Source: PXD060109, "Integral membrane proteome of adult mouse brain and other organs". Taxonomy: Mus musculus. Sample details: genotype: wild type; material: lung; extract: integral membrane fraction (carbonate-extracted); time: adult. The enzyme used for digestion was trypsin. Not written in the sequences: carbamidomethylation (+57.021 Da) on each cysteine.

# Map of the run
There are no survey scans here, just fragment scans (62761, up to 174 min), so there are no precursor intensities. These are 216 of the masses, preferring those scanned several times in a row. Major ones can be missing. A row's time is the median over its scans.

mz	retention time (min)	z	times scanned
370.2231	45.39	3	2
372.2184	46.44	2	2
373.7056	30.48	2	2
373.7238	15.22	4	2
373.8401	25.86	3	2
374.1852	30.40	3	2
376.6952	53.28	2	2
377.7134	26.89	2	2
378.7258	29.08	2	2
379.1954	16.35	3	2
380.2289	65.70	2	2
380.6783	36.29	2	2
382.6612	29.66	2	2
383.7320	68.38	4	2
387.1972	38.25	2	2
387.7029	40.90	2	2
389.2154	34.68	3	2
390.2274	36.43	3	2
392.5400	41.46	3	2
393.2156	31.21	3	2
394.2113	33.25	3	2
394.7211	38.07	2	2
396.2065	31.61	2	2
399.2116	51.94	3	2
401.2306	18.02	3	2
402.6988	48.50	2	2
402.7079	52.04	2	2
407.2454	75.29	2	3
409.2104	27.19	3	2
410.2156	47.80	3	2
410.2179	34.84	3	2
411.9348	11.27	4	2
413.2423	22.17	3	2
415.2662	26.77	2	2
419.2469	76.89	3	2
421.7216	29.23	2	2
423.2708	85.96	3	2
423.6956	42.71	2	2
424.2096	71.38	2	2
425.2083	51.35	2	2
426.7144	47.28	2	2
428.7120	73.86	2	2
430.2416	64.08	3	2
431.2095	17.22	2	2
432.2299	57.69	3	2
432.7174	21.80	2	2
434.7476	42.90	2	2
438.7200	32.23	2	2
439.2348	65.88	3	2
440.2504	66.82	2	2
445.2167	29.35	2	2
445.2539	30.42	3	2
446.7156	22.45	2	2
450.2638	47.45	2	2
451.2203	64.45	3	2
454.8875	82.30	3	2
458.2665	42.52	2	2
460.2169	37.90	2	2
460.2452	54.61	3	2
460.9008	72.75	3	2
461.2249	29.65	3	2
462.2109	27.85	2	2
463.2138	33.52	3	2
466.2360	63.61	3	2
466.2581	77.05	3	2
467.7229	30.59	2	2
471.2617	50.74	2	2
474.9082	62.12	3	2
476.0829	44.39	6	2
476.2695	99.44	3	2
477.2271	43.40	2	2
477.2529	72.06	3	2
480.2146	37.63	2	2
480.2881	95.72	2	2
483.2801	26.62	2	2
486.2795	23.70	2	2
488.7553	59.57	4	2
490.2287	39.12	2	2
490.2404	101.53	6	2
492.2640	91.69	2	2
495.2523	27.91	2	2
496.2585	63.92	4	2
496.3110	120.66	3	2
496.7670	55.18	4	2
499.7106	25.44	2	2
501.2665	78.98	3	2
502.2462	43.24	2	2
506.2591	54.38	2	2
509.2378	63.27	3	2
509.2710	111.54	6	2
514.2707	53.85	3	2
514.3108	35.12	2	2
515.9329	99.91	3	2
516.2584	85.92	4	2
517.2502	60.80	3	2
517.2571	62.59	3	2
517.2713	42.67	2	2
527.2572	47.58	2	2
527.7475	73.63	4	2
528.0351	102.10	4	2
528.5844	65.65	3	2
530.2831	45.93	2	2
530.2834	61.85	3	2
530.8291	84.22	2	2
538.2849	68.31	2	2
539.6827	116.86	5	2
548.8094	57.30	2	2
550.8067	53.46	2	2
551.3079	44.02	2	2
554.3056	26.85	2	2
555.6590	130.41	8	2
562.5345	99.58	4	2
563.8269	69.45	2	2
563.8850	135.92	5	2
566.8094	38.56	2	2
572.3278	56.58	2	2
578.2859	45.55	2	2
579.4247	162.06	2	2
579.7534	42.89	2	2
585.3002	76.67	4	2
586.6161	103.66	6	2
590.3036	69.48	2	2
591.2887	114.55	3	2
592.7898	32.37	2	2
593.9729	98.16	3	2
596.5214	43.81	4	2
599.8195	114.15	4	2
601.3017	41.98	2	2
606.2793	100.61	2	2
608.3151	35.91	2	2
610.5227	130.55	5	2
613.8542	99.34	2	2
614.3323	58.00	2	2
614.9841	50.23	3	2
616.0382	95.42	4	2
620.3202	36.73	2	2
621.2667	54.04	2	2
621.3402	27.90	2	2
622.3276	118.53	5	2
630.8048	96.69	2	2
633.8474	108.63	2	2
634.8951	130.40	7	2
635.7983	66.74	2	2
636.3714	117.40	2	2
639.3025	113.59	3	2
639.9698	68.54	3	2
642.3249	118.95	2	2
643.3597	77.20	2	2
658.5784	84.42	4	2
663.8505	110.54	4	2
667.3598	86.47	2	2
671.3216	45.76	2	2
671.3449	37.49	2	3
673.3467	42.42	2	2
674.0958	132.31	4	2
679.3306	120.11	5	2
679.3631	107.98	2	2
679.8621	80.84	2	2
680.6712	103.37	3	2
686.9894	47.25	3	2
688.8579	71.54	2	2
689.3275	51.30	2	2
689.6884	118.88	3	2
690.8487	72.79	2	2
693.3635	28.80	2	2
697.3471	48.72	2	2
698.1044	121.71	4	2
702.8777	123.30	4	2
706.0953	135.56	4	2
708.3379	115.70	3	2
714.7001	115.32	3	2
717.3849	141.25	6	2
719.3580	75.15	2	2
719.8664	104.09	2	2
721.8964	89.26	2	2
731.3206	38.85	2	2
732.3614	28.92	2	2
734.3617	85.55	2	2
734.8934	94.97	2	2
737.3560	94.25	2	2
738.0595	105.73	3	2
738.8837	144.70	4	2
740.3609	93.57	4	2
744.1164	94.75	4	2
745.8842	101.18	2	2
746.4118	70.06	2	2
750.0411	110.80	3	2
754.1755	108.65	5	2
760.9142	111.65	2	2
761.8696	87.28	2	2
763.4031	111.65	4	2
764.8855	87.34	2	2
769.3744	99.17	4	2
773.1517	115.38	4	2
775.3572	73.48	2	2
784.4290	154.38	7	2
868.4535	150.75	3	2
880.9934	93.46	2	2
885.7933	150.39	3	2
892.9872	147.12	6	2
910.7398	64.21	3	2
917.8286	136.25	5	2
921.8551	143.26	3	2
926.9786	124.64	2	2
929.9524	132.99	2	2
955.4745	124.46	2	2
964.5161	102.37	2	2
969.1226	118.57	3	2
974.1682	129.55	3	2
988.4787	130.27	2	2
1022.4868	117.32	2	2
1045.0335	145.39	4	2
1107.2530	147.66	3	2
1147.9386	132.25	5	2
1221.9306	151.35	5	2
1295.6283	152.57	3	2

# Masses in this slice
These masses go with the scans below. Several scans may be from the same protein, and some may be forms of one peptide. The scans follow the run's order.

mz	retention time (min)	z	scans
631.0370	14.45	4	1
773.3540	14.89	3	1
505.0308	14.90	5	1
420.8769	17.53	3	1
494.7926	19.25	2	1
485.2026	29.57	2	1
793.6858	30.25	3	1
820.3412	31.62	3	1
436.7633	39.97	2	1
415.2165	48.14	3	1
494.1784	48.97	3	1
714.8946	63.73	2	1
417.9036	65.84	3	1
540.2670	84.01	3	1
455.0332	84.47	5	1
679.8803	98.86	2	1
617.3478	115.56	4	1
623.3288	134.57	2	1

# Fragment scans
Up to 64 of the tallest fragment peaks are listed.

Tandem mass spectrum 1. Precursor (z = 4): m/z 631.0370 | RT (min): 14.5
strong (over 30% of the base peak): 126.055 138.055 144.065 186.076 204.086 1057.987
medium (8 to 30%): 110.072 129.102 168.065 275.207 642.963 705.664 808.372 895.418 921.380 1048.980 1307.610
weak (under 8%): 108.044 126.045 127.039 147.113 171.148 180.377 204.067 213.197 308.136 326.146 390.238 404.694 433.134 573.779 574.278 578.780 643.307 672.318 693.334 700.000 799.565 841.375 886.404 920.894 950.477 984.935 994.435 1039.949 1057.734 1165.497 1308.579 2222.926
Proposed peptide: TSHPNRDNAGDETQTTDKK with O-linked sugar of composition HexNAc2 (+406.159 Da); the site is not settled
Probability correct: 90%
Peak assignments: immonium H at 110.072, y1-H2O at 129.102, HexNAc fragment at 138.055, HexNAc fragment at 144.065, y1 at 147.113, HexNAc-2H2O at 168.065, HexNAc-H2O at 186.076, HexNAc at 204.086, y2 at 275.207, b3-H2O at 308.136, b3 at 326.146, y3 at 390.238, b7++ at 404.694, y17+++ at 642.963, b6 at 693.334, Y0+++ at 705.664, b7 at 808.372, y16-H2O++ at 886.404, y16++ at 895.418, b17++ at 920.894, y8 at 950.477, b18++ at 984.935, Y0++ at 1057.987, b11 at 1165.497, y12 at 1307.610

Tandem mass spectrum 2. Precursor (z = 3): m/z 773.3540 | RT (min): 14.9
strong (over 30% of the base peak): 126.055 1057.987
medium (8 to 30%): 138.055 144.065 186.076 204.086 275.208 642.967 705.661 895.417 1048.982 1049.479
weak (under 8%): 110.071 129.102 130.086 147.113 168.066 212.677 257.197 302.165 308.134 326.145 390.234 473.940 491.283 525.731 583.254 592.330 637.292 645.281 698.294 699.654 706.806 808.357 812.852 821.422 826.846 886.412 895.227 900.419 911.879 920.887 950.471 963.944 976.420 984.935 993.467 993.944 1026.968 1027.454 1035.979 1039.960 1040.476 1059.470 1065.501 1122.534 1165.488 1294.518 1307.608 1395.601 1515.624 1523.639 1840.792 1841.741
Proposed peptide: TSHPNRDNAGDETQTTDKK with O-linked sugar of composition HexNAc1 (+203.079 Da); the site is not settled
Probability correct: 90%
Peak assignments: immonium H at 110.071, y1-H2O at 129.102, y1-NH3 at 130.086, HexNAc fragment at 138.055, HexNAc fragment at 144.065, y1 at 147.113, HexNAc-2H2O at 168.066, HexNAc-H2O at 186.076, HexNAc at 204.086, y2-H2O at 257.197, y2 at 275.208, b3-H2O at 308.134, b3 at 326.145, y3 at 390.234, y4 at 491.283, b10++ at 525.731, b11++ at 583.254, y5 at 592.330, y17+++ at 642.967, b13++ at 698.294, Y0+++ at 705.661, b7 at 808.357, b15++ at 812.852, y7 at 821.422, y16-H2O++ at 886.412, y16++ at 895.417, b17-H2O++ at 911.879, b17++ at 920.887, y8 at 950.471, y17++ at 963.944, b9-NH3 at 976.420, b18++ at 984.935, b9 at 993.467, Y0++ at 1057.987, y9 at 1065.501, y10 at 1122.534, b11 at 1165.488, b12 at 1294.518, y12 at 1307.608, b13 at 1395.601, b14 at 1523.639, b17 at 1840.792

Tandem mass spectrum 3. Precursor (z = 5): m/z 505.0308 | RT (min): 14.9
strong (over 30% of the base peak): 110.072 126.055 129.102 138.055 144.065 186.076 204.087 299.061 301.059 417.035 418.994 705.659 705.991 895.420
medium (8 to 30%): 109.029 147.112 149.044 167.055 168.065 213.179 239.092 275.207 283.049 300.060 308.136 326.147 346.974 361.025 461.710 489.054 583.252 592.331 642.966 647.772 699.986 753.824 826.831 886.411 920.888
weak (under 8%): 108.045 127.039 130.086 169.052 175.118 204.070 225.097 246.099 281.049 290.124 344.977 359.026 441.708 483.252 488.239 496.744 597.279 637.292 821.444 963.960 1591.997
Proposed peptide: TSHPNRDNAGDETQTTDKK + O-linked sugar of composition HexNAc2 (+406.159 Da) (site open)
Probability correct: 90%
Peak assignments: immonium H at 110.072, y1-H2O at 129.102, y1-NH3 at 130.086, HexNAc fragment at 138.055, HexNAc fragment at 144.065, y1 at 147.112, HexNAc-2H2O at 168.065, HexNAc-H2O at 186.076, HexNAc at 204.087, int(SH) at 225.097, y2 at 275.207, b3-H2O at 308.136, b3 at 326.147, b8++ at 461.710, b11++ at 583.252, y5 at 592.331, y11++ at 597.279, y17+++ at 642.966, b12++ at 647.772, Y0+++ at 705.659, Y0+++ iso1 at 705.991, b14-NH3++ at 753.824, y7 at 821.444, y16-H2O++ at 886.411, y16++ at 895.420, b17++ at 920.888, y17++ at 963.960

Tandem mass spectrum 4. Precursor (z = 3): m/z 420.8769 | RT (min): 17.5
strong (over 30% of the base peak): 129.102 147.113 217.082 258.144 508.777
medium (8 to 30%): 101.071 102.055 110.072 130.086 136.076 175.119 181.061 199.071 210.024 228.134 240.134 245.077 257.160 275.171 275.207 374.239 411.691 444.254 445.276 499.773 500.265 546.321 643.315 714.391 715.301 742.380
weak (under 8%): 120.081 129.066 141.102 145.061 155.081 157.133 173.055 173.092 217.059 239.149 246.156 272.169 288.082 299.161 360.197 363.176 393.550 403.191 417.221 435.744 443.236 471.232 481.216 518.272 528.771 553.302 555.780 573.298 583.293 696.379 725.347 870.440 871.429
Proposed peptide: DEERGQTAVQK
Probability correct: 99%
Peak assignments: immonium Q at 101.071, immonium E at 102.055, y1-H2O at 129.102, y1-NH3 at 130.086, y1 at 147.113, a2 at 217.082, b2 at 245.077, y2-H2O at 257.160, y2-NH3 at 258.144, y2 at 275.171, y3 at 374.239, y8-NH3++ at 435.744, int(RGQT) at 443.236, y8++ at 444.254, y4 at 445.276, int(ERGQ) at 471.232, y9-H2O++ at 499.773, y9-NH3++ at 500.265, y9++ at 508.777, y5 at 546.321, y10++ at 573.298, b6 at 715.301

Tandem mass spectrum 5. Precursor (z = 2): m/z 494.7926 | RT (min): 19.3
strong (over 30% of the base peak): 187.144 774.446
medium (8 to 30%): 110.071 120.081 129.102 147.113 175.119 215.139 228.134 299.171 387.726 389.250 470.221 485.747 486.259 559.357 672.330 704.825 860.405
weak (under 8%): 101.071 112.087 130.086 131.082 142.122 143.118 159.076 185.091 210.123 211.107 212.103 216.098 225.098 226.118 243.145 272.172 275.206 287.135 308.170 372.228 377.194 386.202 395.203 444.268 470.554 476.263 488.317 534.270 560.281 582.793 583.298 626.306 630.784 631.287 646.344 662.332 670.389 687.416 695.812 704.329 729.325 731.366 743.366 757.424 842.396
Proposed peptide: TISQAVNKK
Probability correct: 99%
Peak assignments: immonium Q at 101.071, y1-H2O at 129.102, y1-NH3 at 130.086, y1 at 147.113, a2 at 187.144, b2 at 215.139, int(SQ) at 216.098, int(NK) at 243.145, y2 at 275.206, int(SQA) at 287.135, int(QAV) at 299.171, y3-NH3 at 372.228, int(SQAV) at 386.202, y7++ at 387.726, y3 at 389.250, y8++ at 444.268, y4 at 488.317, y5 at 559.357, y6-NH3 at 670.389, y6 at 687.416, y7-NH3 at 757.424, y7 at 774.446

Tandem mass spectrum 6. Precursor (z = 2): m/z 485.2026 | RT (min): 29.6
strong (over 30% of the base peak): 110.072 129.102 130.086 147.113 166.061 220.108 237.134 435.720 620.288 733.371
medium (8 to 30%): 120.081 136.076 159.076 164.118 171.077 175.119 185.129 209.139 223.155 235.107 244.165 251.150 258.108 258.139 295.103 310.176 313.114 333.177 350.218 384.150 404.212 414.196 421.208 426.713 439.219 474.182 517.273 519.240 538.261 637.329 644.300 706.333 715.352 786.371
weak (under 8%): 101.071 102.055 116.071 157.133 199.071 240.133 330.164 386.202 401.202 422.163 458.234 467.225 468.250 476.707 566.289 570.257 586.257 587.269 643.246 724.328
Proposed peptide: (-17.03)-QSNAM(+15.99)EYK
Probability correct: 99%
Peak assignments: immonium Q at 101.071, immonium E at 102.055, y1-H2O at 129.102, y1-NH3 at 130.086, immonium Y at 136.076, y1 at 147.113, a2 at 171.077, b2 at 199.071, b3-H2O at 295.103, y2 at 310.176, b3 at 313.114, b4 at 384.150, y3-H2O at 421.208, y3 at 439.219, y4 at 586.257

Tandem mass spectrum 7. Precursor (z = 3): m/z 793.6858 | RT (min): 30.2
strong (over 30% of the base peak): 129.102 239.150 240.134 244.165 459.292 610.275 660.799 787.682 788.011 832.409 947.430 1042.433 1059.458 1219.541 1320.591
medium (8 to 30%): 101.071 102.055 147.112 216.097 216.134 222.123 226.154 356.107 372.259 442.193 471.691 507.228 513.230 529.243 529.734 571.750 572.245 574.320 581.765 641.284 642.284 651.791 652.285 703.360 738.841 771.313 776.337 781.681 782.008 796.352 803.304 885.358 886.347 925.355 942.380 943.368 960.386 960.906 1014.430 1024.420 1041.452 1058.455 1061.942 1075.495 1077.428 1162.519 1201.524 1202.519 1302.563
Proposed peptide: QKSDAEEDGVTGSQDEEDSKPK
Probability correct: 99%
Peak assignments: a1 at 101.071, immonium E at 102.055, y1-H2O at 129.102, y1 at 147.112, int(SQ) at 216.097, int(KS) at 216.134, y2-H2O at 226.154, b2-H2O at 239.150, b2-NH3 at 240.134, y2 at 244.165, y3 at 372.259, b4-NH3 at 442.193, y4 at 459.292, b9-H2O++ at 471.691, b5-NH3 at 513.230, y9-H2O++ at 529.243, y9-NH3++ at 529.734, b11-H2O++ at 571.750, b11-NH3++ at 572.245, y5 at 574.320, y10++ at 581.765, y11++ at 610.275, b6-H2O at 641.284, y12-H2O++ at 651.791, y12-NH3++ at 652.285, y12++ at 660.799, y6 at 703.360, y14++ at 738.841, b7-NH3 at 771.313, prec-H2O+++ at 787.682, prec-NH3+++ at 788.011, y15++ at 796.352, y7 at 832.409, b8-H2O at 885.358, b8-NH3 at 886.347, b9-H2O at 942.380, b9-NH3 at 943.368, y8 at 947.430, b9 at 960.386, b10-H2O at 1041.452, b10-NH3 at 1042.433, y9-NH3 at 1058.455, b10 at 1059.458, y20++ at 1061.942, y9 at 1075.495, y10 at 1162.519, y11-H2O at 1201.524, y11-NH3 at 1202.519, y11 at 1219.541, y12 at 1320.591

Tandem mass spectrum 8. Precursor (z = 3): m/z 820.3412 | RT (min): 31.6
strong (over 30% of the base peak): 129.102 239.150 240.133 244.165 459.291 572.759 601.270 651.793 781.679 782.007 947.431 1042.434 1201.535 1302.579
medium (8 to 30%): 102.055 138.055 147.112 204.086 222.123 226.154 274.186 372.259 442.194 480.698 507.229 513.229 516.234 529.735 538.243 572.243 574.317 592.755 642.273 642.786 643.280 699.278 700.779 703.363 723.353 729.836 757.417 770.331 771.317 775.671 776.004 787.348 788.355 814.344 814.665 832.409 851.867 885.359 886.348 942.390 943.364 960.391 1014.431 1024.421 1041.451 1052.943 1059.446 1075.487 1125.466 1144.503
Against scan 7, this peptide measures about 79.97 Da heavier. Shared peaks include scan 7's y2, y3, y4, y5, y6, y7, y8 and y9. Shifted by that mass, divided by the ion's charge: scan 7's y12++ to 700.779.
Proposed peptide: QKSDAEEDGVTGS(+79.97)QDEEDSKPK
Probability correct: 99%
Peak assignments: immonium E at 102.055, y1-H2O at 129.102, y1 at 147.112, y2-H2O at 226.154, b2-H2O at 239.150, b2-NH3 at 240.133, y2 at 244.165, y3 at 372.259, b4-NH3 at 442.194, y4 at 459.291, b9++ at 480.698, b5-NH3 at 513.229, y9-NH3++ at 529.735, y9++ at 538.243, b11-NH3++ at 572.243, y10-H3PO4++ at 572.759, y5 at 574.317, y11-H3PO4++ at 601.270, b6-NH3 at 642.273, y12-H3PO4++ at 651.793, y12++ at 700.779, y6 at 703.363, y14-H3PO4++ at 729.836, b7-H2O at 770.331, b7-NH3 at 771.317, y15-H3PO4++ at 787.348, prec-H2O+++ at 814.344, prec-NH3+++ at 814.665, y7 at 832.409, y16-H3PO4++ at 851.867, b8-H2O at 885.359, b8-NH3 at 886.348, b9-H2O at 942.390, b17++ at 943.364, y8 at 947.431, b9 at 960.391, b10-H2O at 1041.451, b10-NH3 at 1042.434, y20-H3PO4++ at 1052.943, b10 at 1059.446, y9 at 1075.487, y10-H3PO4 at 1144.503, y11-H3PO4 at 1201.535, y12-H3PO4 at 1302.579

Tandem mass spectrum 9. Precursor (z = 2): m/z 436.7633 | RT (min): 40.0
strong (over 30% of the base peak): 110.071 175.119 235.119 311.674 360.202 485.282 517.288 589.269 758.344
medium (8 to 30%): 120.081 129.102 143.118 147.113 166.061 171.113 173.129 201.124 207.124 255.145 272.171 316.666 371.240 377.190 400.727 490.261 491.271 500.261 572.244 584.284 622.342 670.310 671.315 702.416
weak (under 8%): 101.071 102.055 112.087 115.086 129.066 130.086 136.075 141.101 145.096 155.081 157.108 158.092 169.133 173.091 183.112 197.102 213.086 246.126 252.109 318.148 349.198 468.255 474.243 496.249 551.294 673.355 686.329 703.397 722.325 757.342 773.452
Proposed peptide: VALVTGANK
Probability correct: 90%
Peak assignments: y1-H2O at 129.102, y1-NH3 at 130.086, a2 at 143.118, y1 at 147.113, b2 at 171.113, y5 at 490.261, y7 at 702.416, y8 at 773.452
Probably mixed in: RGYPDPHNVPR (3+, m/z 436.56): y1 at 175.119, y2 at 272.171, y3 at 371.240, b3 at 377.190, b4 at 474.243, y4 at 485.282, b5 at 589.269, y5 at 622.342, b6 at 686.329

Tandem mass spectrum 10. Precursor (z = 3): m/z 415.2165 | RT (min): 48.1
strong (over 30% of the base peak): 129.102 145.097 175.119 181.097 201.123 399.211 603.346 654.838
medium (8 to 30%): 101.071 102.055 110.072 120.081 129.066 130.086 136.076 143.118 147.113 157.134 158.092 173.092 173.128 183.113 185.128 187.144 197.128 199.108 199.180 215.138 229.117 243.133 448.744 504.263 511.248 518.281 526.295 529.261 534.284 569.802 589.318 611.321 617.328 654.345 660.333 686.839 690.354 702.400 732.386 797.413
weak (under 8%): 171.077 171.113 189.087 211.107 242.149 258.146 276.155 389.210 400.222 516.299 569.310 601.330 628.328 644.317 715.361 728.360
Proposed peptide: not identified

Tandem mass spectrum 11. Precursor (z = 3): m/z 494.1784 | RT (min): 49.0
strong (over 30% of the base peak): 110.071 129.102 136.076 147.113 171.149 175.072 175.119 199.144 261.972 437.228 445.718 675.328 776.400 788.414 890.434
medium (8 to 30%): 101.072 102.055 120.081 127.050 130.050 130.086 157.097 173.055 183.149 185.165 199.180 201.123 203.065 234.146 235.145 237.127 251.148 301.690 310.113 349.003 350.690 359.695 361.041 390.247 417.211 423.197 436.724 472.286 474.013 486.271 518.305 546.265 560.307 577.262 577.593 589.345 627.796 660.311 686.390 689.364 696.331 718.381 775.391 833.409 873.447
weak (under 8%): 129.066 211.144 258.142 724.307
Proposed peptide: none found

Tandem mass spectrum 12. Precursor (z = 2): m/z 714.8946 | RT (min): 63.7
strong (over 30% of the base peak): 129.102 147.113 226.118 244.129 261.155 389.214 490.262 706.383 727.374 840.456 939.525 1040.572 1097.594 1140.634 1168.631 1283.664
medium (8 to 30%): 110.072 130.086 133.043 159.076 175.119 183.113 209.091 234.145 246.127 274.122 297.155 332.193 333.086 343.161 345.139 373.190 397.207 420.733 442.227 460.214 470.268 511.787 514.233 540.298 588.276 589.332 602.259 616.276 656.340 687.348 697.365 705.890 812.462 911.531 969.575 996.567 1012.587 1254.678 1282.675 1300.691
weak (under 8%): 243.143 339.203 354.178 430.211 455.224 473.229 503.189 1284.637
Against scan 9, the neutral mass is about 556.26 Da heavier. Shared peaks include that scan's y1 and y5. Shifted by that mass: that scan's b2 to 727.374 (b7 here).
Proposed peptide: (+42.01)-SSSRPVALVTGANK
Probability correct: 99%
Peak assignments: y1-H2O at 129.102, y1-NH3 at 130.086, y1 at 147.113, int(TG) at 159.076, y2-H2O at 243.143, y2-NH3 at 244.129, y2 at 261.155, y3 at 332.193, y4 at 389.214, b8++ at 420.733, b4 at 460.214, b9++ at 470.268, y5 at 490.262, b10-H2O++ at 511.787, b11-H2O++ at 540.298, y6 at 589.332, b6 at 656.340, prec-H2O++ at 705.890, prec-NH3++ at 706.383, b7 at 727.374, a8 at 812.462, b8 at 840.456, a9 at 911.531, b9 at 939.525, y10 at 969.575, b10 at 1040.572, b11 at 1097.594, a12 at 1140.634, b12 at 1168.631, a13 at 1254.678, b13 at 1282.675

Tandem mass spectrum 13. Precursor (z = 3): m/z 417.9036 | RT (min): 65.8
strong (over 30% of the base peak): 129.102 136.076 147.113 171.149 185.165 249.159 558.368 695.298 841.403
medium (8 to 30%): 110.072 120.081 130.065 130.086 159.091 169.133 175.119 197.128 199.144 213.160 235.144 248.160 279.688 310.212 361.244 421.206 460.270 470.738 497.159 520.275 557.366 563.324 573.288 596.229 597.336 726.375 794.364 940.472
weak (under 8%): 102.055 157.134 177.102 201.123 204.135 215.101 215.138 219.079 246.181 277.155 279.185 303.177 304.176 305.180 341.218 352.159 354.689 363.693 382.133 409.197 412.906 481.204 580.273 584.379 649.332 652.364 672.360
Proposed peptide: LVVVDEHDVVK
Probability correct: 99%
Peak assignments: immonium E at 102.055, immonium H at 110.072, y1-H2O at 129.102, y1-NH3 at 130.086, y1 at 147.113, a2 at 185.165, b2 at 213.160, y2 at 246.181, int(HDV) at 352.159, y6-H2O++ at 354.689, y6++ at 363.693, int(DEH) at 382.133, y7++ at 421.206, y8++ at 470.738, int(VDEH) at 481.204, int(DEHD) at 497.159, y9++ at 520.275, y5 at 597.336, y6 at 726.375, y7 at 841.403, y8 at 940.472

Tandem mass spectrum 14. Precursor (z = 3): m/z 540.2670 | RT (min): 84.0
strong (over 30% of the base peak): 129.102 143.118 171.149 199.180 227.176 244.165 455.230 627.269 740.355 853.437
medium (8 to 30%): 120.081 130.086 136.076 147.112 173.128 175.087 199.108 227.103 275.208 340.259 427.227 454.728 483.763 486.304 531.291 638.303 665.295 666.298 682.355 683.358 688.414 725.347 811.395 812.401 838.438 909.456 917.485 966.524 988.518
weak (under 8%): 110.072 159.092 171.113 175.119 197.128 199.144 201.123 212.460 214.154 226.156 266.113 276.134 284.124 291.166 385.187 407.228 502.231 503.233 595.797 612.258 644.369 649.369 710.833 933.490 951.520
Proposed peptide: VVDDW(+15.99)ANDGWGLKK
Probability correct: 40%
Peak assignments: y1-H2O at 129.102, y1-NH3 at 130.086, y1 at 147.112, immonium W at 159.092, a2 at 171.149, b2 at 199.144, y2 at 275.208, y10++ at 595.797, y6 at 688.414, y12++ at 710.833, y8 at 917.485, y9 at 988.518

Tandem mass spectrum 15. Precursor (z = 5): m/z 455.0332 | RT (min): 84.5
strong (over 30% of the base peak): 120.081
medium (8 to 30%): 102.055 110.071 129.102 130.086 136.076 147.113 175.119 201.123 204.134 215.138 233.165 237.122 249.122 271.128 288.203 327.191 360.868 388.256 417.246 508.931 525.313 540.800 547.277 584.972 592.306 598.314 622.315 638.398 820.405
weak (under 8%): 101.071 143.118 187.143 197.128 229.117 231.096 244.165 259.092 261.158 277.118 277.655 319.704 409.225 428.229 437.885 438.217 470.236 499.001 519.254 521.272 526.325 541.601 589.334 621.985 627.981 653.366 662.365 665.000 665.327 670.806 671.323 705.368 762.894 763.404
Proposed peptide: LFEELDSNKDGRVDVHELR
Probability correct: 99%
Peak assignments: immonium E at 102.055, immonium H at 110.071, immonium F at 120.081, y1 at 175.119, int(LD-CO) at 201.123, int(LD) at 229.117, int(EE-CO) at 231.096, a2 at 233.165, int(FE-CO) at 249.122, int(EE) at 259.092, b2 at 261.158, int(FE) at 277.118, y4++ at 277.655, y2 at 288.203, y5++ at 327.191, y9+++ at 360.868, y3 at 417.246, y13+++ at 508.931, b4 at 519.254, y9++ at 540.800, y14+++ at 547.277, y15+++ at 584.972, y10++ at 598.314, y16+++ at 627.981, y5 at 653.366, y11++ at 662.365, y13++ at 762.894, y14++ at 820.405

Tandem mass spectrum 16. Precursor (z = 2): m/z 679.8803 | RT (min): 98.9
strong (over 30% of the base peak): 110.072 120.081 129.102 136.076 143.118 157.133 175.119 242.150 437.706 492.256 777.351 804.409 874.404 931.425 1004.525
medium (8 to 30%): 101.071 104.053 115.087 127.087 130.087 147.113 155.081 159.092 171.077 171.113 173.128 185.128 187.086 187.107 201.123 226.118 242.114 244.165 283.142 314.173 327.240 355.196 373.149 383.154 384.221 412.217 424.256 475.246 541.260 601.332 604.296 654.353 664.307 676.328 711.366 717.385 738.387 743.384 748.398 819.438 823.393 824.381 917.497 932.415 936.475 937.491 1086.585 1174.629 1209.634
Proposed peptide: ALGISISLEQAEK
Probability correct: 99%
Peak assignments: immonium Q at 101.071, y1-H2O at 129.102, y1-NH3 at 130.087, y1 at 147.113, a2 at 157.133, b2 at 185.128, b3 at 242.150, b5-H2O at 424.256, y4 at 475.246, y5 at 604.296, y7 at 804.409, y8 at 917.497, y9 at 1004.525, y11 at 1174.629

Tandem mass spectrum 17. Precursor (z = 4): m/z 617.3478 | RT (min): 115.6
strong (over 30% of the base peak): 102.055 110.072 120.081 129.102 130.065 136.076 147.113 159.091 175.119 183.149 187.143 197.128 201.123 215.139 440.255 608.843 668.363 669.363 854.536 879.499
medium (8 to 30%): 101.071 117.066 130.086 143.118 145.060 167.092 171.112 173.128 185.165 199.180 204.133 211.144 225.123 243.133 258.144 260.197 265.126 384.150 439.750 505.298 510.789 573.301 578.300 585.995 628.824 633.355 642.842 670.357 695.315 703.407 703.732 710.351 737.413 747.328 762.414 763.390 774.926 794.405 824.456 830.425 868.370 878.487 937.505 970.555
Proposed peptide: not identified

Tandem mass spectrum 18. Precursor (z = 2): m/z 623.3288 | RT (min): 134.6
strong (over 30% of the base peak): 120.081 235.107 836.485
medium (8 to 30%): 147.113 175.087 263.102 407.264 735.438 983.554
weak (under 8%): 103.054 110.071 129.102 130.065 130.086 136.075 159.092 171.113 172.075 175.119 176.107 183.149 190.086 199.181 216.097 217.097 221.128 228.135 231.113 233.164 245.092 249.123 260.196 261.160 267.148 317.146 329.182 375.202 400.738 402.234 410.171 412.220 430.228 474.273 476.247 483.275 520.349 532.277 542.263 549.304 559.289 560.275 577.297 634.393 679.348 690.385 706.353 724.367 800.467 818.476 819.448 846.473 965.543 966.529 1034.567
Proposed peptide: DFFTTNLFLK
Probability correct: 99%
Peak assignments: immonium F at 120.081, y1-H2O at 129.102, y1-NH3 at 130.086, y1 at 147.113, int(TN) at 216.097, int(FT-CO) at 221.128, int(NL) at 228.135, int(FT-H2O) at 231.113, int(LF-CO) at 233.164, a2 at 235.107, b2-H2O at 245.092, int(FT) at 249.123, y2 at 260.196, int(LF) at 261.160, b2 at 263.102, int(TTN) at 317.146, int(TNL) at 329.182, int(NLF) at 375.202, y3 at 407.264, b3 at 410.171, int(TTNL) at 430.228, int(TNLF) at 476.247, y8-H2O++ at 483.275, y4 at 520.349, y5 at 634.393, y6 at 735.438, y7-H2O at 818.476, y7 at 836.485, y8-H2O at 965.543, y8-NH3 at 966.529, y8 at 983.554

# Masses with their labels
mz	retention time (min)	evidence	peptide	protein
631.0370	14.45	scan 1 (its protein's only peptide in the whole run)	TSHPNRDNAGDETQTTDKK with O-linked sugar of composition HexNAc2 (+406.159 Da) (unlocalised)	Pdpn (rests on one peptide)
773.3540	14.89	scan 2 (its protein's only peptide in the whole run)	TSHPNRDNAGDETQTTDKK plus O-linked sugar of composition HexNAc1 (+203.079 Da), site not determined	Pdpn (rests on one peptide)
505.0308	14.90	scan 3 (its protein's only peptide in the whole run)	TSHPNRDNAGDETQTTDKK with O-linked sugar of composition HexNAc2 (+406.159 Da); the site is not settled	Pdpn (rests on one peptide)
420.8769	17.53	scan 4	DEERGQTAVQK	Cbr1
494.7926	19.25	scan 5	TISQAVNKK	Nckap1
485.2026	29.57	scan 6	(-17.03)-QSNAM(+15.99)EYK	Canx
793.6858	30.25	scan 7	QKSDAEEDGVTGSQDEEDSKPK	Canx
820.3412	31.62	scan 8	QKSDAEEDGVTGS(+79.97)QDEEDSKPK	Canx
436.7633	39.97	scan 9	VALVTGANK	Cbr1 (or a close relative)
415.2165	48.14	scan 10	not assigned	-
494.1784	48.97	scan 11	not assigned	-
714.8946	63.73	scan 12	(+42.01)-SSSRPVALVTGANK	Cbr1
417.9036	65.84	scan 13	LVVVDEHDVVK	Prkag1
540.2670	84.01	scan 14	VVDDW(+15.99)ANDGWGLKK (only a guess)	Canx, if the peptide is right
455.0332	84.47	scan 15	LFEELDSNKDGRVDVHELR	Slc25a23
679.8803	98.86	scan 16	ALGISISLEQAEK	Slc25a23
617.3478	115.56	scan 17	not assigned	-
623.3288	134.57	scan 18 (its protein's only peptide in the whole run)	DFFTTNLFLK	Upk1b (rests on one peptide)

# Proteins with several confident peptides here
- Scans 4, 9 and 12: 3 peptides of Carbonyl reductase [NADPH] 1 (Cbr1, P48758). These scans cover residues 2-15 and 39-49 of its 277 residues. 1 of the peptides could also come from a close relative.
- Scans 6, 7 and 8: 2 peptides of Calnexin (Canx, P35564). These scans cover residues 509-516 and 551-572 of its 591 residues. Scan 14 may belong here too.
- Scans 15 and 16: 2 peptides of Mitochondrial adenyl nucleotide antiporter SLC25A23 (Slc25a23, Q6GQS1). These scans cover residues 17-35 and 107-119 of its 467 residues.